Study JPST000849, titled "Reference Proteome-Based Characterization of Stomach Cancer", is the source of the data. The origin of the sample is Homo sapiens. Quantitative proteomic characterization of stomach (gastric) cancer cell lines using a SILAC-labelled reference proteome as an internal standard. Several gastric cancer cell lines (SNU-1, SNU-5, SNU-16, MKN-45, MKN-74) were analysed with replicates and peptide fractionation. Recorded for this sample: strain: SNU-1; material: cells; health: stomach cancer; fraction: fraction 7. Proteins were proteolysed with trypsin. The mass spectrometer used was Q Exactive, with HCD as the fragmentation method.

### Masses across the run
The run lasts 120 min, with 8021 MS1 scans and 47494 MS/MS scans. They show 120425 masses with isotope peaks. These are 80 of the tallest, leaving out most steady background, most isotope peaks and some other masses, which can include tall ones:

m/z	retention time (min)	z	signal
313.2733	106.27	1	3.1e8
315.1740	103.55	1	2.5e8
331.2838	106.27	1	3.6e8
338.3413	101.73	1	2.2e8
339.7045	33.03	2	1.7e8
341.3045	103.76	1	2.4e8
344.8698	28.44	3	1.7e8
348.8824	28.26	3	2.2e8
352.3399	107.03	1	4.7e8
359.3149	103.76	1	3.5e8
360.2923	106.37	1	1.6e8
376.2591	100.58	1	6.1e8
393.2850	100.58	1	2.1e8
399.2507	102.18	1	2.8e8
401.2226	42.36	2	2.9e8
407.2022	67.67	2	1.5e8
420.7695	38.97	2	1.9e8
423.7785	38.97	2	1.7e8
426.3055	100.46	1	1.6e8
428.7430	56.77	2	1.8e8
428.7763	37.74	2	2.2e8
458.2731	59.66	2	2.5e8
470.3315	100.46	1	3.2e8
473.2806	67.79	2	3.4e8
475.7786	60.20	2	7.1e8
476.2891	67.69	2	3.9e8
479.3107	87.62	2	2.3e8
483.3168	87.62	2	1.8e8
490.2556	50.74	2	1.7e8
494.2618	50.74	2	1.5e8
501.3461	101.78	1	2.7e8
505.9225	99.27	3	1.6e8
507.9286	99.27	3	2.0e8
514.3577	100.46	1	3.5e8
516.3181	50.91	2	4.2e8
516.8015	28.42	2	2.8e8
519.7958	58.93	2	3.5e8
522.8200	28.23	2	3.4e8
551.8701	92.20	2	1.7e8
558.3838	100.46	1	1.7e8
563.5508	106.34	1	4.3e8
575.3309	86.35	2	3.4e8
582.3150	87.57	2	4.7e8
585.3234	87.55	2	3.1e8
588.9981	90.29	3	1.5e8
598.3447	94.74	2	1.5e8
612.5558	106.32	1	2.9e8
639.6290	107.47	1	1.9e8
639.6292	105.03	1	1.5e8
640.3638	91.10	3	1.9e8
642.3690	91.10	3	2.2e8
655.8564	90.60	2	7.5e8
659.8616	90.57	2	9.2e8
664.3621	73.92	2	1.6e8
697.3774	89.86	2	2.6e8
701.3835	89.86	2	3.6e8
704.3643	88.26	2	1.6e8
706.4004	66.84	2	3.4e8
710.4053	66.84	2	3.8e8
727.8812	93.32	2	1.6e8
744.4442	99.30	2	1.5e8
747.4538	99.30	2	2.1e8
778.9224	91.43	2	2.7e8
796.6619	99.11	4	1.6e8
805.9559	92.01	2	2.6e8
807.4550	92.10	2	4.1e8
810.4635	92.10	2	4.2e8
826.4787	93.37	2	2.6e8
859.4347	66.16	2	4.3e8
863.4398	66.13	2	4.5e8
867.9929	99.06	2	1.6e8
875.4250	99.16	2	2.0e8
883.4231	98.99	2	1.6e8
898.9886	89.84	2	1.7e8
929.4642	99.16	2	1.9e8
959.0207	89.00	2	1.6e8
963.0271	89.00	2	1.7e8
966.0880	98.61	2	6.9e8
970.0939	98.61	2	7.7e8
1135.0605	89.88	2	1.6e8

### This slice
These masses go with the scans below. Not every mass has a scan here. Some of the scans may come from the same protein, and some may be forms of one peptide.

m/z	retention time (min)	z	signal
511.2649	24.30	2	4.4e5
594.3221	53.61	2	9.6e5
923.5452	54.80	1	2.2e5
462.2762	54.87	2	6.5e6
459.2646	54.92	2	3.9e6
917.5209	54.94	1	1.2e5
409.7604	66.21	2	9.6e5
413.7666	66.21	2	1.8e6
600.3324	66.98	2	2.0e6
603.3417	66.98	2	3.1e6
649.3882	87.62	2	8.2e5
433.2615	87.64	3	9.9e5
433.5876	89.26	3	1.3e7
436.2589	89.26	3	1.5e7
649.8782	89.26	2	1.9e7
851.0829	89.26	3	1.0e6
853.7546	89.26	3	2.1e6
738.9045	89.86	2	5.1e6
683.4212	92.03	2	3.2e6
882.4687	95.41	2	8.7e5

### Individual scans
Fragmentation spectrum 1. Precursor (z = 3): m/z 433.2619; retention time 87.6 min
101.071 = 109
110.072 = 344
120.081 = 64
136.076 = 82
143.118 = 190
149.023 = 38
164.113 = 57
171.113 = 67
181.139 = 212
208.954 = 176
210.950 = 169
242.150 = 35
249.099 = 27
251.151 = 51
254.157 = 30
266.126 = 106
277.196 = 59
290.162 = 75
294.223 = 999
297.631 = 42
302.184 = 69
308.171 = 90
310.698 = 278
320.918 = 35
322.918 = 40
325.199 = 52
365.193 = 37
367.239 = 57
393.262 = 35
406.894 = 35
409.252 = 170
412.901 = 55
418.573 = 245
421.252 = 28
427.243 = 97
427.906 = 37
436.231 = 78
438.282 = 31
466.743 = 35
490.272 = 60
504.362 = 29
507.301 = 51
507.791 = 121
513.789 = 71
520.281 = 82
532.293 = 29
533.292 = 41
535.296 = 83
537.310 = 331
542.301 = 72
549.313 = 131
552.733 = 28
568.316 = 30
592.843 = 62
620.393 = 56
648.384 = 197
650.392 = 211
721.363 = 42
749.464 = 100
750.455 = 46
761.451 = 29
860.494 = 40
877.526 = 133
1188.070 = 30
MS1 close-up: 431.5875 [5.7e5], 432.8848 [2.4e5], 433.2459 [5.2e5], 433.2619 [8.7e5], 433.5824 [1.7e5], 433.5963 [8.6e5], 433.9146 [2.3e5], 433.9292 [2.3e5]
ID: LGLHQVLQDLR[Label:13C(6)] (confident)
Labelled peaks: 101.071 [immonium Q]; 110.072 [immonium H]; 143.118 [a2]; 164.113 [y1-NH3]; 171.113 [b2]; 181.139 [y1]; 242.150 [internal LQ]; 251.151 [internal LH]; 266.126 [internal HQ]; 277.196 [y2-NH3]; 294.223 [y2]; 308.171 [internal GLH]; 365.193 [internal HQV]; 393.262 [a4]; 409.252 [y3]; 421.252 [b4]; 436.231 [internal GLHQ]; 507.791 [y8(2+)]; 520.281 [y4-NH3]; 532.293 [b5-NH3]; 537.310 [y4]; 549.313 [b5]; 592.843 [y10(2+)]; 648.384 [b6]; 650.392 [y5]; 749.464 [y6]; 860.494 [y7-NH3]; 877.526 [y7]

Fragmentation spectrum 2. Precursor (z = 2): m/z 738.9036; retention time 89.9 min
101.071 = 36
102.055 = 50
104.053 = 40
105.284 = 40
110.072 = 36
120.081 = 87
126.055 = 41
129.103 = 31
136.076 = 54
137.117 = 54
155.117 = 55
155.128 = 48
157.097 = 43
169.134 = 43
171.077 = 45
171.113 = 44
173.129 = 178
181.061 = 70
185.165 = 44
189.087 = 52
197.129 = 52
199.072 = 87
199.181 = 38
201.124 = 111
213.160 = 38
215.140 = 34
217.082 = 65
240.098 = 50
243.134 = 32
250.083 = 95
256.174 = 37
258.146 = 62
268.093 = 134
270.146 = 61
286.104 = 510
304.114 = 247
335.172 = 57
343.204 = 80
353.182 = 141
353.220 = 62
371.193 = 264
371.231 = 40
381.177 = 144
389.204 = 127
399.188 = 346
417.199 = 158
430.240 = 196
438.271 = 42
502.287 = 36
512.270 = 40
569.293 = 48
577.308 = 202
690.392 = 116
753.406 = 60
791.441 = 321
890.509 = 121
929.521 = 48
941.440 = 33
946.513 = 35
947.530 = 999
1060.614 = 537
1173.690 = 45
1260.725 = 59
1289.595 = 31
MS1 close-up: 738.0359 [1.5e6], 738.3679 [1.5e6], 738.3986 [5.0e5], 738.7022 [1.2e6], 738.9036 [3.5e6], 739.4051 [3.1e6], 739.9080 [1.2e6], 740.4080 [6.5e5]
ID: ESSIIGVTLFSSTK[Label:13C(6)15N(2)] (confident)
Labelled peaks: 102.055 [a1]; 120.081 [immonium F]; 129.103 [internal GV-CO]; 137.117 [y1-H2O]; 155.128 [y1]; 157.097 [internal GV]; 171.113 [internal IG]; 173.129 [internal SI-CO]; 189.087 [a2]; 197.129 [internal TL-H2O]; 199.072 [b2-H2O]; 201.124 [internal SI]; 215.140 [internal TL]; 217.082 [b2]; 256.174 [y2]; 258.146 [internal GVT]; 286.104 [b3-H2O]; 304.114 [b3]; 343.204 [y3]; 371.231 [internal SIIG]; 389.204 [a4]; 399.188 [b4-H2O]; 417.199 [b4]; 430.240 [y4]; 512.270 [b5-H2O]; 569.293 [b6-H2O]; 577.308 [y5]; 690.392 [y6]; 791.441 [y7]; 890.509 [y8]; 929.521 [y9-H2O]; 947.530 [y9]; 1060.614 [y10]; 1173.690 [y11]; 1260.725 [y12]

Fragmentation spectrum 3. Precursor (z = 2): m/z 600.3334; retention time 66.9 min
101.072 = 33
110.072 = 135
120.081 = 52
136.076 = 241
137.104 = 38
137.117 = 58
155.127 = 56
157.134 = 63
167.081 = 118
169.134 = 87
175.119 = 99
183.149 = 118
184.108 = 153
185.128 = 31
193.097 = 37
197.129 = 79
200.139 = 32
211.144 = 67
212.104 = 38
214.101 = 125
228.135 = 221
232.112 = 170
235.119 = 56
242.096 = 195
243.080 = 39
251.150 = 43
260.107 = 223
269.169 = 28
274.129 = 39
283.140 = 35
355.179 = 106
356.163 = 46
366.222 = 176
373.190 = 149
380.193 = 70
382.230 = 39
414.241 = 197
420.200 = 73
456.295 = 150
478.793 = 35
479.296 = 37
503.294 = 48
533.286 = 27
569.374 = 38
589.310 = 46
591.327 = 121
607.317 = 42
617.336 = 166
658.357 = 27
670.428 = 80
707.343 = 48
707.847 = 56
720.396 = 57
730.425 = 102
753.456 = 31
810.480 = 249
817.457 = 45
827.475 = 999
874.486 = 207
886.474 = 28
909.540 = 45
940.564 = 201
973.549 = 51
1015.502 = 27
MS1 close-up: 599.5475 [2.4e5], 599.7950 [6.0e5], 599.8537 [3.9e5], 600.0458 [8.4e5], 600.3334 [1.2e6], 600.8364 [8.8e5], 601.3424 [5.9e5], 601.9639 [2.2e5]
ID: QMLPLNTNIR (confident)
Labelled peaks: 101.072 [a1]; 175.119 [y1]; 183.149 [internal LP-CO]; 200.139 [internal LN-CO]; 211.144 [internal LP]; 228.135 [internal LN]; 232.112 [a2]; 242.096 [b2-H2O]; 243.080 [b2-NH3]; 260.107 [b2]; 355.179 [b3-H2O]; 356.163 [b3-NH3]; 373.190 [b3]; 414.241 [y7(2+)]; 503.294 [y4]; 591.327 [precursor-H2O(2+)]; 617.336 [y5]; 730.425 [y6]; 827.475 [y7]; 940.564 [y8]

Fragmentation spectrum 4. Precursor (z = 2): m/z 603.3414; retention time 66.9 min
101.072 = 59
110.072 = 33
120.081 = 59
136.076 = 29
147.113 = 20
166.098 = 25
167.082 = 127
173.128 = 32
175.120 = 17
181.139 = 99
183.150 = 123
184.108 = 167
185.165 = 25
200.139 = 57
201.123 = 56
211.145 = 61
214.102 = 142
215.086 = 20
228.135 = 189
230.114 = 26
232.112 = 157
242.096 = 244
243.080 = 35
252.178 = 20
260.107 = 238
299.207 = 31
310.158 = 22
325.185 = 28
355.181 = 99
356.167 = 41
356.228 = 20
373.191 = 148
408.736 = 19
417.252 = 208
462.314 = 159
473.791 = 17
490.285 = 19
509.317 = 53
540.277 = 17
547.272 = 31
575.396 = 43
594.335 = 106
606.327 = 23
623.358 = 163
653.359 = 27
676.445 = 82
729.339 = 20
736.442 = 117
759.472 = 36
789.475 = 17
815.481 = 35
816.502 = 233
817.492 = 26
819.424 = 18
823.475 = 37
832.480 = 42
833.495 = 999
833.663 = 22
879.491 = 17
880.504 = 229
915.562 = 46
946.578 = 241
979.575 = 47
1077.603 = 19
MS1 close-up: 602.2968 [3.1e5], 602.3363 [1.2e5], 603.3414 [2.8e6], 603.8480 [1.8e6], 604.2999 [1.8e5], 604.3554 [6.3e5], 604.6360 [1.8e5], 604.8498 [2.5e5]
Against scan 3, this peptide measures about 6.02 Da heavier. Shared peaks include scan 3's b2 and b3. Shifted by that mass: that scan's y1 to 181.139, y4 to 509.317, y5 to 623.358, y6 to 736.442, y7 to 833.495.
ID: QMLPLNTNIR[Label:13C(6)] (confident)
Labelled peaks: 101.072 [a1]; 181.139 [y1]; 183.150 [internal LP-CO]; 200.139 [internal LN-CO]; 211.145 [internal LP]; 228.135 [internal LN]; 232.112 [a2]; 242.096 [b2-H2O]; 243.080 [b2-NH3]; 260.107 [b2]; 325.185 [internal PLN]; 355.181 [b3-H2O]; 356.167 [b3-NH3]; 373.191 [b3]; 408.736 [y7-NH3(2+)]; 417.252 [y7(2+)]; 473.791 [y8(2+)]; 509.317 [y4]; 540.277 [internal PLNTN]; 594.335 [precursor-H2O(2+)]; 606.327 [y5-NH3]; 623.358 [y5]; 653.359 [internal PLNTNI]; 736.442 [y6]; 815.481 [y7-H2O]; 833.495 [y7]; 946.578 [y8]

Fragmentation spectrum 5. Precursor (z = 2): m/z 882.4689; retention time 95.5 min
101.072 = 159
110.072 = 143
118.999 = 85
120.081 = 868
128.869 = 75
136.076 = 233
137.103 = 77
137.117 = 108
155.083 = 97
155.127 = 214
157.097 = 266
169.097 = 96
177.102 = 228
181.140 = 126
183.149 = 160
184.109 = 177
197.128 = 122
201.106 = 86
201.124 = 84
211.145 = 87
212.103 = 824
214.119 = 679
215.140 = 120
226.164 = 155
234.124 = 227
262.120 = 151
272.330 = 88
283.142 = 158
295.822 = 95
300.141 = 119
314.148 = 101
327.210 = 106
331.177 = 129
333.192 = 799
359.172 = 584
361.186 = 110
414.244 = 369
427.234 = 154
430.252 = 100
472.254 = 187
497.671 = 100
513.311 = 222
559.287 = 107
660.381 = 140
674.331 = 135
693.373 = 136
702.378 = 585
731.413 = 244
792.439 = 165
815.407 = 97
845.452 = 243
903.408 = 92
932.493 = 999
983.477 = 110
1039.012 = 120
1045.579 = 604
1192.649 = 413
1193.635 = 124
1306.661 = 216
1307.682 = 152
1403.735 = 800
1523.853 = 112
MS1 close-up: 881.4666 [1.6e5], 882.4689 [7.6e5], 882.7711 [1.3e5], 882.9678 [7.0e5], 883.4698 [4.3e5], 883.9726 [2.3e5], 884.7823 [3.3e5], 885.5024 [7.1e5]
ID: VGGFPNFLSNAFVSTAK[Label:13C(6)15N(2)] (confident)
Labelled peaks: 120.081 [immonium F]; 137.117 [y1-H2O]; 155.127 [y1]; 157.097 [b2]; 184.109 [internal PN-CO]; 201.124 [internal LS]; 212.103 [internal PN]; 214.119 [b3]; 226.164 [y2]; 234.124 [internal NF-CO]; 262.120 [internal NF]; 327.210 [y3]; 333.192 [a4]; 359.172 [internal FPN]; 361.186 [b4]; 414.244 [y4]; 472.254 [internal PNFL]; 513.311 [y5]; 559.287 [internal PNFLS]; 660.381 [y6]; 693.373 [y13-H2O(2+)]; 702.378 [y13(2+)]; 731.413 [y7]; 815.407 [b8-NH3]; 845.452 [y8]; 932.493 [y9]; 1045.579 [y10]; 1192.649 [y11]; 1403.735 [y13]

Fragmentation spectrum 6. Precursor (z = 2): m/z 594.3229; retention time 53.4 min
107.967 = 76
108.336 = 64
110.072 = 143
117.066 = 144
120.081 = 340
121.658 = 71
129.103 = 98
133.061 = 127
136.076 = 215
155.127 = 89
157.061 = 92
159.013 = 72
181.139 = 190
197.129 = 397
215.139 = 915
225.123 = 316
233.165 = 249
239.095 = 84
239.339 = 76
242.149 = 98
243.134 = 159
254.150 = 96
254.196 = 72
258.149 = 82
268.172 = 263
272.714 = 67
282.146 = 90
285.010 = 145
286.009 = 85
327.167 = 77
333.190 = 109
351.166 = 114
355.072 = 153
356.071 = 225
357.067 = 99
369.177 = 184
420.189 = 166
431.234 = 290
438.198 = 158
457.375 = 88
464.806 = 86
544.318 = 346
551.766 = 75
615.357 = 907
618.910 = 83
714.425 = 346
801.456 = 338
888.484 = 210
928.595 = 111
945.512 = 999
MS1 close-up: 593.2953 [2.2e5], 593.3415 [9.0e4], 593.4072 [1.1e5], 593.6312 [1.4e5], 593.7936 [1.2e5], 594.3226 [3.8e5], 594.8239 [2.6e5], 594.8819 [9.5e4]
ID: ELGSSVALYSR[Label:13C(6)] (confident)
Labelled peaks: 136.076 [immonium Y]; 181.139 [y1]; 215.139 [a2]; 225.123 [b2-H2O]; 243.134 [b2]; 268.172 [y2]; 282.146 [b3-H2O]; 369.177 [b4-H2O]; 431.234 [y3]; 544.318 [y4]; 615.357 [y5]; 714.425 [y6]; 801.456 [y7]; 888.484 [y8]; 945.512 [y9]

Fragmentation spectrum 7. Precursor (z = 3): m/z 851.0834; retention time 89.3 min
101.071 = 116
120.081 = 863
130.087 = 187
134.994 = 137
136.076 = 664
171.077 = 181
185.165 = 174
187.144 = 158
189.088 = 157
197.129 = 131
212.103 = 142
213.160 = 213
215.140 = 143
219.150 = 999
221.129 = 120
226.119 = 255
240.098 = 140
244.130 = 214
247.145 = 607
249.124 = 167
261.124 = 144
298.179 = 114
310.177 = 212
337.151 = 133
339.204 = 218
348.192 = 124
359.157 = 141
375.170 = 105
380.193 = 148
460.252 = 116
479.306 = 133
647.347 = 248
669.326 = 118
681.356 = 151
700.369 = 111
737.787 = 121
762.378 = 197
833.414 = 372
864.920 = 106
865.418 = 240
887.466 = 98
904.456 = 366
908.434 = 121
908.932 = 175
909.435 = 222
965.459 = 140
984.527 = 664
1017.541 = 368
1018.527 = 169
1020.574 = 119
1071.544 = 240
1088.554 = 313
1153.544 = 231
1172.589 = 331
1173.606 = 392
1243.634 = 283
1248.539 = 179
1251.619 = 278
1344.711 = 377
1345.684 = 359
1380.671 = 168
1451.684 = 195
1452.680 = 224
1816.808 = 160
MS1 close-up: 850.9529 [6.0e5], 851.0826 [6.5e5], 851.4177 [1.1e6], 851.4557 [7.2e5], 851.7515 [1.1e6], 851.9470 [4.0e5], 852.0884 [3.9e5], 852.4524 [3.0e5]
ID: VFTSSTISGGYAEYALAADHTVYK (confident)
Labelled peaks: 120.081 [immonium F]; 130.087 [y1-NH3]; 136.076 [immonium Y]; 171.077 [internal TS-H2O]; 187.144 [internal TI-CO]; 189.088 [internal TS]; 197.129 [internal TI-H2O]; 215.140 [internal TI]; 219.150 [a2]; 221.129 [internal FT-CO]; 247.145 [b2]; 249.124 [internal FT]; 310.177 [y2]; 348.192 [b3]; 647.347 [y5]; 762.378 [y6]; 833.414 [y7]; 864.920 [y16(2+)]; 904.456 [y8]; 908.434 [y17(2+)]; 908.932 [y17(2+) M+1]; 909.435 [y17(2+) M+2]; 1017.541 [y9]; 1071.544 [y10-NH3]; 1088.554 [y10]; 1153.544 [b12-H2O]; 1251.619 [y11]; 1380.671 [y12]

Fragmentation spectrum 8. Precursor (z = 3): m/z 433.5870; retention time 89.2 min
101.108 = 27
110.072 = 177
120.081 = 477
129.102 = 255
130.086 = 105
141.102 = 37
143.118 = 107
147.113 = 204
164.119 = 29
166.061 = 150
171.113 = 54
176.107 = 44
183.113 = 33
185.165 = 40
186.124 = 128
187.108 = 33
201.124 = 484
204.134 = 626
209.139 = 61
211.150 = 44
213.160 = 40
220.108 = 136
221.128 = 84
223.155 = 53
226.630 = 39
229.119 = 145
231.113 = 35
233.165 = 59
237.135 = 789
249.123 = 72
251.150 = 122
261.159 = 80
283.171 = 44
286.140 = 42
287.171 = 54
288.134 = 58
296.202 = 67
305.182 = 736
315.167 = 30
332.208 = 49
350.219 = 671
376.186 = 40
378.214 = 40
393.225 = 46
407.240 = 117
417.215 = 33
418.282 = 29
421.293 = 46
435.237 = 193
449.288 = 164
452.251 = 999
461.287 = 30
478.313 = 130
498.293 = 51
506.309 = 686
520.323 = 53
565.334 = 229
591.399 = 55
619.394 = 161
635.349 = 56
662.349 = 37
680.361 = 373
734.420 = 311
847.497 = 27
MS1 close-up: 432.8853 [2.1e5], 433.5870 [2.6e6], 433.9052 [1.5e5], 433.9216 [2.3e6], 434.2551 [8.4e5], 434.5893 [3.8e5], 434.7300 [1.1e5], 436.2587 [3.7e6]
ID: VHLVGIDIFTGK (confident)
Labelled peaks: 101.108 [immonium K]; 110.072 [immonium H]; 120.081 [immonium F]; 129.102 [y1-H2O]; 130.086 [y1-NH3]; 143.118 [internal GI-CO]; 147.113 [y1]; 171.113 [internal GI]; 185.165 [internal LV-CO]; 186.124 [y2-H2O]; 187.108 [y2-NH3]; 201.124 [internal ID-CO]; 204.134 [y2]; 209.139 [a2]; 213.160 [internal LV]; 221.128 [internal FT-CO]; 223.155 [internal HL-CO]; 226.630 [y4(2+)]; 229.119 [internal ID]; 231.113 [internal FT-H2O]; 233.165 [internal IF-CO]; 237.135 [b2]; 249.123 [internal FT]; 251.150 [internal HL]; 261.159 [internal IF]; 283.171 [y5(2+)]; 286.140 [internal GID]; 287.171 [y3-H2O]; 305.182 [y3]; 332.208 [b3-H2O]; 350.219 [b3]; 376.186 [internal DIF]; 407.240 [internal HLVG]; 421.293 [a4]; 449.288 [b4]; 452.251 [y4]; 478.313 [a5]; 506.309 [b5]; 565.334 [y5]; 591.399 [a6]; 619.394 [b6]; 662.349 [y6-H2O]; 680.361 [y6]; 734.420 [b7]; 847.497 [b8]

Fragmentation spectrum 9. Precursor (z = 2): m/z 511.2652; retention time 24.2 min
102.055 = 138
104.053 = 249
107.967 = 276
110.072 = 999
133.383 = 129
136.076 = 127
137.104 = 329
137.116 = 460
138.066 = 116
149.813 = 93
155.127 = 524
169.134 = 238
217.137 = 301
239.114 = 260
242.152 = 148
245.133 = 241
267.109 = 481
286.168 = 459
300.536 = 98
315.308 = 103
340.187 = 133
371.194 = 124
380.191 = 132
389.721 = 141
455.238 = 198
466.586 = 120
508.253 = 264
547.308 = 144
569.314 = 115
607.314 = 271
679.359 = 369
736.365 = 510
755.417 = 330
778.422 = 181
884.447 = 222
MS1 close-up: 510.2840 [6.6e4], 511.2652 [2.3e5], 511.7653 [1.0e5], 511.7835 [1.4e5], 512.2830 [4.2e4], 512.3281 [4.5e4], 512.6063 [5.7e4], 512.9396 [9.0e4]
ID: HELQVEMK[Label:13C(6)15N(2)] (confident)
Labelled peaks: 102.055 [immonium E]; 104.053 [immonium M]; 110.072 [immonium H]; 137.116 [y1-H2O]; 155.127 [y1]; 239.114 [a2]; 242.152 [internal LQ]; 267.109 [b2]; 286.168 [y2]; 371.194 [internal ELQ]; 380.191 [b3]; 508.253 [b4]; 607.314 [b5]; 736.365 [b6]; 755.417 [y6]; 884.447 [y7]

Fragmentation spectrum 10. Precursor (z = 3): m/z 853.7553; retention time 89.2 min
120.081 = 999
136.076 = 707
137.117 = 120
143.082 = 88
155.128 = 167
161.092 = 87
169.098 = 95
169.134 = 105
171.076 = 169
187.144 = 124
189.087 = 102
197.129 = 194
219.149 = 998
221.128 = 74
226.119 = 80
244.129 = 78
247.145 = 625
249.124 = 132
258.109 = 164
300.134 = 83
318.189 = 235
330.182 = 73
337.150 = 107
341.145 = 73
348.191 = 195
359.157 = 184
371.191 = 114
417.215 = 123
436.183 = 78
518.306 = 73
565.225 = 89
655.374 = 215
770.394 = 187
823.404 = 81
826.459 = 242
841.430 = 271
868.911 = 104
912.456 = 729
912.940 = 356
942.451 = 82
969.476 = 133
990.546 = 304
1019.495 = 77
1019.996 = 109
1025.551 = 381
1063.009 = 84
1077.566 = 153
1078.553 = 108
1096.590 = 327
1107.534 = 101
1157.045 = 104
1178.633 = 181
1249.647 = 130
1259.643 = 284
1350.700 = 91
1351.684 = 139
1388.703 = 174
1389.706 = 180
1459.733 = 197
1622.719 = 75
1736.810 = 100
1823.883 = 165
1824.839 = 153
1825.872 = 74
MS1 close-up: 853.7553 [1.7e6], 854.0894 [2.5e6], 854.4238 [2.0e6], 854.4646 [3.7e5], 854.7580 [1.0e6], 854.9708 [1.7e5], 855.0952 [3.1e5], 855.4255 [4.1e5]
Compared with scan 7, this peptide measures about 8.02 Da heavier. The peaks in common include scan 7's b2 and b3. Moved by the same mass: that scan's y2 to 318.189, y5 to 655.374, y6 to 770.394, y7 to 841.430, y8 to 912.456.
ID: VFTSSTISGGYAEYALAADHTVYK[Label:13C(6)15N(2)] (confident)
Labelled peaks: 120.081 [immonium F]; 136.076 [immonium Y]; 137.117 [y1-H2O]; 143.082 [internal AA]; 155.128 [y1]; 161.092 [internal TS-CO]; 171.076 [internal TS-H2O]; 189.087 [internal TS]; 219.149 [a2]; 221.128 [internal FT-CO]; 247.145 [b2]; 249.124 [internal FT]; 258.109 [internal AAD]; 318.189 [y2]; 330.182 [b3-H2O]; 348.191 [b3]; 371.191 [internal LAAD]; 417.215 [b4-H2O]; 518.306 [y4]; 655.374 [y5]; 770.394 [y6]; 823.404 [b8]; 841.430 [y7]; 868.911 [y16(2+)]; 912.456 [y8]; 1019.495 [y19(2+)]; 1019.996 [y19(2+) M+1]; 1025.551 [y9]; 1063.009 [y20(2+)]; 1096.590 [y10]; 1157.045 [y22(2+)]; 1259.643 [y11]; 1388.703 [y12]; 1389.706 [y12 M+1]; 1459.733 [y13]; 1736.810 [y16]; 1823.883 [y17]

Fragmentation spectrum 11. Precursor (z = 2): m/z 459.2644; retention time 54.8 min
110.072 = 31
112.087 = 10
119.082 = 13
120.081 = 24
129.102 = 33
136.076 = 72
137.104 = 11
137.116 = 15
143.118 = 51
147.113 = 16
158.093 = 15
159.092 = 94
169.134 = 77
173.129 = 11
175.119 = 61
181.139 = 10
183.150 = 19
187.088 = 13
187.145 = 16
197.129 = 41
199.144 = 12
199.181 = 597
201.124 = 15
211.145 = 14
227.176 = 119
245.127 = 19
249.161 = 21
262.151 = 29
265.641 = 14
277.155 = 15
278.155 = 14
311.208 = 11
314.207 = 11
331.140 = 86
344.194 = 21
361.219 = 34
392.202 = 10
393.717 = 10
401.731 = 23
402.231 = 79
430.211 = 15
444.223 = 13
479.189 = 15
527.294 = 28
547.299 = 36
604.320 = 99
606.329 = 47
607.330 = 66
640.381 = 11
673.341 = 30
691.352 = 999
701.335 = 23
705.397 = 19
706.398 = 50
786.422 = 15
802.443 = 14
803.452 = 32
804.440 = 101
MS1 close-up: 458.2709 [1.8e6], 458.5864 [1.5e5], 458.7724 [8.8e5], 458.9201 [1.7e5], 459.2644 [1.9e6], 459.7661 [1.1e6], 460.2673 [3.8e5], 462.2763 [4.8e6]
ID: LISGWVSR (confident)
Labelled peaks: 112.087 [immonium R-NH3]; 158.093 [y1-NH3]; 159.092 [immonium W]; 173.129 [internal IS-CO]; 175.119 [y1]; 199.181 [a2]; 201.124 [internal IS]; 227.176 [b2]; 245.127 [y2-NH3]; 262.151 [y2]; 265.641 [y4-NH3(2+)]; 314.207 [b3]; 331.140 [internal SGW]; 344.194 [y3-NH3]; 361.219 [y3]; 393.717 [y7-H2O(2+)]; 430.211 [internal SGWV]; 444.223 [internal ISGW]; 547.299 [y4]; 604.320 [y5]; 673.341 [y6-H2O]; 691.352 [y6]; 786.422 [y7-H2O]; 804.440 [y7]

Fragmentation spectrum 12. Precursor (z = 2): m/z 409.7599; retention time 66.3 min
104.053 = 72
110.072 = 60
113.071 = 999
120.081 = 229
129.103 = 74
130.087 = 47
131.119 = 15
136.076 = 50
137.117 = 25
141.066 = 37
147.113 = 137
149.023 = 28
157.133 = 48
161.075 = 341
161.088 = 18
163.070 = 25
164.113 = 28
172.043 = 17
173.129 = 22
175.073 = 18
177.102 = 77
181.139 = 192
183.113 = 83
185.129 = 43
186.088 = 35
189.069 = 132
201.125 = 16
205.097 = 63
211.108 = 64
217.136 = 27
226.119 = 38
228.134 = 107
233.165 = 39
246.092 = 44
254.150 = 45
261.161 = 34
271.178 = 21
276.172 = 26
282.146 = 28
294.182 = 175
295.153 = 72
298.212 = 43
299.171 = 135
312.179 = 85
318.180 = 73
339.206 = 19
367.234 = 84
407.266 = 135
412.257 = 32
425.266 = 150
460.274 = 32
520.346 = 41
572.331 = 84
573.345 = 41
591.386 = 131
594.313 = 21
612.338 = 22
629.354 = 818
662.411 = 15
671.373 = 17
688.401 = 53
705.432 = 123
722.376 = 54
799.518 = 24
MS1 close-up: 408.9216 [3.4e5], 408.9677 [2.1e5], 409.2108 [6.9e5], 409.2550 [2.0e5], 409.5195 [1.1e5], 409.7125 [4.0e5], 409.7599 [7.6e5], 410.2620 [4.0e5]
ID: LNAILFK (confident)
Labelled peaks: 120.081 [immonium F]; 129.103 [y1-H2O]; 130.087 [y1-NH3]; 147.113 [y1]; 211.108 [b2-NH3]; 228.134 [b2]; 271.178 [a3]; 276.172 [y2-H2O]; 282.146 [b3-NH3]; 294.182 [y2]; 298.212 [internal AIL]; 299.171 [b3]; 407.266 [y3]; 412.257 [b4]; 520.346 [y4]; 591.386 [y5]; 688.401 [y6-NH3]; 705.432 [y6]

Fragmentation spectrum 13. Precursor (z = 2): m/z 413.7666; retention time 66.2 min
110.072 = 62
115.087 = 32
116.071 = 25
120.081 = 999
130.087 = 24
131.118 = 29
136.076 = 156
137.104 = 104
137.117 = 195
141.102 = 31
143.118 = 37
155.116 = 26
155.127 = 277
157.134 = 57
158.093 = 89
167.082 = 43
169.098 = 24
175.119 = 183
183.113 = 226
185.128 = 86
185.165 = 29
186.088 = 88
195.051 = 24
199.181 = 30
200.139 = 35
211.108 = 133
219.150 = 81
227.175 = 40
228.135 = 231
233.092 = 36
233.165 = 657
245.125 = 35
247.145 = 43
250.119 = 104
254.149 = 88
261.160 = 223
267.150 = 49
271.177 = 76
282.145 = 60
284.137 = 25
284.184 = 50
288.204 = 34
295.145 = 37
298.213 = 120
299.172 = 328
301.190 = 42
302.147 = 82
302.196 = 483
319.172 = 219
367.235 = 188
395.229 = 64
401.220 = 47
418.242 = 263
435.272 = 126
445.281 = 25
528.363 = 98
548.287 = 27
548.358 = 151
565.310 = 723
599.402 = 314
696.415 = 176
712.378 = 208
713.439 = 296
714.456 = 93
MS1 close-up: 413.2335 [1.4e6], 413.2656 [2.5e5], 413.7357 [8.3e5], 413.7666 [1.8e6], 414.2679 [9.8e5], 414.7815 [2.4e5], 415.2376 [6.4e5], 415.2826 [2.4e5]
Compared with scan 12, the neutral mass is about 8.01 Da heavier. Shared peaks include that scan's b2 and b3. Moved by the same mass: that scan's y1 to 155.127, y2 to 302.196, y4 to 528.363, y5 to 599.402, y6 to 713.439.
ID: LNAILFK[Label:13C(6)15N(2)] (confident)
Labelled peaks: 120.081 [immonium F]; 137.117 [y1-H2O]; 155.127 [y1]; 200.139 [a2]; 211.108 [b2-NH3]; 228.135 [b2]; 271.177 [a3]; 282.145 [b3-NH3]; 284.184 [y2-H2O]; 298.213 [internal AIL]; 299.172 [b3]; 302.196 [y2]; 395.229 [b4-NH3]; 445.281 [internal AILF]; 528.363 [y4]; 599.402 [y5]; 696.415 [y6-NH3]; 713.439 [y6]

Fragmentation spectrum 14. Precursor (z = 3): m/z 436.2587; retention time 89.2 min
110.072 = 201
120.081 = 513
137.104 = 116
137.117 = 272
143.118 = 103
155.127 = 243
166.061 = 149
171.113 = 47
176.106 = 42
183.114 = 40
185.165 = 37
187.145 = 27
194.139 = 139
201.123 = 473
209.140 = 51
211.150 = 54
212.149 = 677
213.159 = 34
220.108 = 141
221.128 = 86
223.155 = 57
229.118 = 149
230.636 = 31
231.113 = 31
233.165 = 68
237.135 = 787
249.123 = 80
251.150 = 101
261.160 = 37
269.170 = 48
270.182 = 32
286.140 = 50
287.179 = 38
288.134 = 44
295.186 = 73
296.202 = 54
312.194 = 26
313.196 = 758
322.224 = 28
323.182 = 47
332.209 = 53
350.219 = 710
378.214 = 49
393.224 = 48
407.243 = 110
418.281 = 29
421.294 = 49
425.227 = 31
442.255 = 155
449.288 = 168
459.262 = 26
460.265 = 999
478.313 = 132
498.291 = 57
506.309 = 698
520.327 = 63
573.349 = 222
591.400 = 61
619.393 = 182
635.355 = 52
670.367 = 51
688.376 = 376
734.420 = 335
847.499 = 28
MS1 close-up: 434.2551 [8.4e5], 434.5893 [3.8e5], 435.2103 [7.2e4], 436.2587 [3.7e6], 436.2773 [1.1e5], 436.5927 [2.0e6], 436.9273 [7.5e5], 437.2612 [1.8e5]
Against scan 8, this peptide measures about 8.02 Da heavier. Recurring here: that scan's b2, b3, b4, b5, b6, b7 and b8. Shifted by that mass, divided by the ion's charge: scan 8's y1 to 155.127, y2 to 212.149, y3 to 313.196, y4 to 460.265, y4(2+) to 230.636.
ID: VHLVGIDIFTGK[Label:13C(6)15N(2)] (confident)
Labelled peaks: 110.072 [immonium H]; 120.081 [immonium F]; 137.117 [y1-H2O]; 143.118 [internal GI-CO]; 155.127 [y1]; 171.113 [internal GI]; 185.165 [internal LV-CO]; 194.139 [y2-H2O]; 201.123 [internal ID-CO]; 209.140 [a2]; 212.149 [y2]; 213.159 [internal LV]; 221.128 [internal FT-CO]; 223.155 [internal HL-CO]; 229.118 [internal ID]; 230.636 [y4(2+)]; 231.113 [internal FT-H2O]; 233.165 [internal IF-CO]; 237.135 [b2]; 249.123 [internal FT]; 251.150 [internal HL]; 261.160 [internal IF]; 270.182 [internal LVG]; 286.140 [internal GID]; 287.179 [y5(2+)]; 295.186 [y3-H2O]; 313.196 [y3]; 322.224 [a3]; 332.209 [b3-H2O]; 350.219 [b3]; 407.243 [internal HLVG]; 421.294 [a4]; 442.255 [y4-H2O]; 449.288 [b4]; 460.265 [y4]; 478.313 [a5]; 506.309 [b5]; 573.349 [y5]; 591.400 [a6]; 619.393 [b6]; 670.367 [y6-H2O]; 688.376 [y6]; 734.420 [b7]; 847.499 [b8]

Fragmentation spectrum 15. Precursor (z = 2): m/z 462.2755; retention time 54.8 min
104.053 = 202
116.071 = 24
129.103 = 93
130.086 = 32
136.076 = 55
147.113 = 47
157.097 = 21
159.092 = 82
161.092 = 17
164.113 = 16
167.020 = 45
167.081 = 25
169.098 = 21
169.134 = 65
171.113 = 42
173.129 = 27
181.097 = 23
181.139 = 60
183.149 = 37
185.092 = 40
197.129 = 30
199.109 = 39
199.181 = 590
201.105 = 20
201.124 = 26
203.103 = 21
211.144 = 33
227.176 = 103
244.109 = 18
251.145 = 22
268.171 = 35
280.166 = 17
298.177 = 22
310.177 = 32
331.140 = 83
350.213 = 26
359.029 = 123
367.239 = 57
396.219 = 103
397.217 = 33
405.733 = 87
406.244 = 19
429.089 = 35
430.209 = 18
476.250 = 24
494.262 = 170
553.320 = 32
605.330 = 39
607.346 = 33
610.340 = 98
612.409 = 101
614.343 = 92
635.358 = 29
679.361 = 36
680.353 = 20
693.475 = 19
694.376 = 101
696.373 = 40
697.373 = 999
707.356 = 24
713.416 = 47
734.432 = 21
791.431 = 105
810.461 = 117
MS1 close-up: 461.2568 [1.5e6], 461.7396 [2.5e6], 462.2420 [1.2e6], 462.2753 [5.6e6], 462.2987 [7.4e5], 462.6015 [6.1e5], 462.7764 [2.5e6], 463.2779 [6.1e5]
Compared with scan 11, this peptide measures about 6.02 Da heavier. Shared peaks include that scan's b2. Shifted by that mass: that scan's y1 to 181.139, y2 to 268.171, y3 to 367.239, y4 to 553.320, y5 to 610.340.
ID: LISGWVSR[Label:13C(6)] (confident)
Labelled peaks: 159.092 [immonium W]; 164.113 [y1-NH3]; 173.129 [internal IS-CO]; 181.139 [y1]; 199.181 [a2]; 201.124 [internal IS]; 227.176 [b2]; 244.109 [internal GW]; 251.145 [y2-NH3]; 268.171 [y2]; 331.140 [internal SGW]; 350.213 [y3-NH3]; 367.239 [y3]; 397.217 [y7-NH3(2+)]; 405.733 [y7(2+)]; 430.209 [internal SGWV]; 553.320 [y4]; 610.340 [y5]; 679.361 [y6-H2O]; 680.353 [y6-NH3]; 697.373 [y6]; 810.461 [y7]

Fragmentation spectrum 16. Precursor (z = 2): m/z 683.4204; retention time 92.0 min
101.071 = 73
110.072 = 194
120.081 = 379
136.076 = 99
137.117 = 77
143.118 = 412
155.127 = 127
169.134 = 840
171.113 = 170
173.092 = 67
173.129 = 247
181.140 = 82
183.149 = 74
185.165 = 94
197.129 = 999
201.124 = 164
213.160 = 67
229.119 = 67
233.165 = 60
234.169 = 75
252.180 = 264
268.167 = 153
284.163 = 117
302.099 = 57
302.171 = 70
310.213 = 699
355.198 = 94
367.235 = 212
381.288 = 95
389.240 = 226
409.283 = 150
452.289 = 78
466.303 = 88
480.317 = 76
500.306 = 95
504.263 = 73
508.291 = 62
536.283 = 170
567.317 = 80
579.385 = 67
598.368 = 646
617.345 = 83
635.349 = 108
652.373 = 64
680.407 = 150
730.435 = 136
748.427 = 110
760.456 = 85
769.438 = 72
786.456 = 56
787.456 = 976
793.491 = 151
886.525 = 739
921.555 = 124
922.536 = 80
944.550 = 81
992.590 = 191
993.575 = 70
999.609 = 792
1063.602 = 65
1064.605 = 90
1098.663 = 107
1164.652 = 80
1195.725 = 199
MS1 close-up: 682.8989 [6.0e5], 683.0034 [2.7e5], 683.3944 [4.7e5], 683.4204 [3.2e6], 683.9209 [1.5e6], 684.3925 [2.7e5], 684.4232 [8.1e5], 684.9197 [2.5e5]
ID: GIPVLVGLLDHPK[Label:13C(6)15N(2)] (confident)
Labelled peaks: 110.072 [immonium H]; 137.117 [y1-H2O]; 143.118 [a2]; 155.127 [y1]; 169.134 [internal PV-CO]; 171.113 [b2]; 185.165 [internal VL-CO]; 197.129 [internal PV]; 201.124 [internal LD-CO]; 213.160 [internal VL]; 229.119 [internal LD]; 234.169 [y2-H2O]; 252.180 [y2]; 268.167 [b3]; 310.213 [internal IPV]; 367.235 [b4]; 389.240 [y3]; 409.283 [internal PVLV]; 466.303 [internal PVLVG]; 480.317 [b5]; 500.306 [y9(2+)]; 504.263 [y4]; 579.385 [b6]; 598.368 [y11(2+)]; 617.345 [y5]; 730.435 [y6]; 769.438 [y7-H2O]; 787.456 [y7]; 886.525 [y8]; 999.609 [y9]; 1098.663 [y10]; 1195.725 [y11]

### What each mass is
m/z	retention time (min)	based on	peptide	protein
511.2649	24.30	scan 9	HELQVEMK[Label:13C(6)15N(2)]	DIAPH1
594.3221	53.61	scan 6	ELGSSVALYSR[Label:13C(6)]	TRAP1
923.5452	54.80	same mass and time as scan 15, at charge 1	LISGWVSR[Label:13C(6)]	XPO1
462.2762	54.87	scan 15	LISGWVSR[Label:13C(6)]	XPO1
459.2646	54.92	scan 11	LISGWVSR	XPO1
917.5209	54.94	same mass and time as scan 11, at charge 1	LISGWVSR	XPO1
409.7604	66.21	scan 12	LNAILFK	DIAPH1
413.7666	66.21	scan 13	LNAILFK[Label:13C(6)15N(2)]	DIAPH1
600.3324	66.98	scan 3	QMLPLNTNIR	XPO1
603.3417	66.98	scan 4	QMLPLNTNIR[Label:13C(6)]	XPO1
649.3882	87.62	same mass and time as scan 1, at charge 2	LGLHQVLQDLR[Label:13C(6)]	DIAPH1
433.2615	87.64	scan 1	LGLHQVLQDLR[Label:13C(6)]	DIAPH1
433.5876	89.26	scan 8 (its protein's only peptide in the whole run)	VHLVGIDIFTGK	EIF5A (or a close relative) (rests on one peptide)
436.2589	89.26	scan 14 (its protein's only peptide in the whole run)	VHLVGIDIFTGK[Label:13C(6)15N(2)]	EIF5A (or a close relative) (rests on one peptide)
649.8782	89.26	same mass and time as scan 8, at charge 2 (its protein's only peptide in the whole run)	VHLVGIDIFTGK	EIF5A (or a close relative) (rests on one peptide)
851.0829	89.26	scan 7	VFTSSTISGGYAEYALAADHTVYK	CRYZ
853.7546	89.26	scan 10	VFTSSTISGGYAEYALAADHTVYK[Label:13C(6)15N(2)]	CRYZ
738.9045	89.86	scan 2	ESSIIGVTLFSSTK[Label:13C(6)15N(2)]	CRYZ
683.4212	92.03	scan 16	GIPVLVGLLDHPK[Label:13C(6)15N(2)]	CTNND1
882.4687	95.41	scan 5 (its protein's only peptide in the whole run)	VGGFPNFLSNAFVSTAK[Label:13C(6)15N(2)]	NUDT16L1 (rests on one peptide)

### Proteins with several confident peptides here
- Scans 1, 9, 12 and 13: 3 peptides of Protein diaphanous homolog 1 (DIAPH1, O60610). These scans cover residues 341-351, 496-503 and 937-943 of its 1272 residues.
- Scans 2, 7 and 10: 2 peptides of Quinone oxidoreductase (CRYZ, Q08257). These scans cover residues 93-116 and 263-276 of its 329 residues.
- Scans 3, 4, 11 and 15: 2 peptides of Exportin-1 (XPO1, O14980). These scans cover residues 296-305 and 758-765 of its 1071 residues.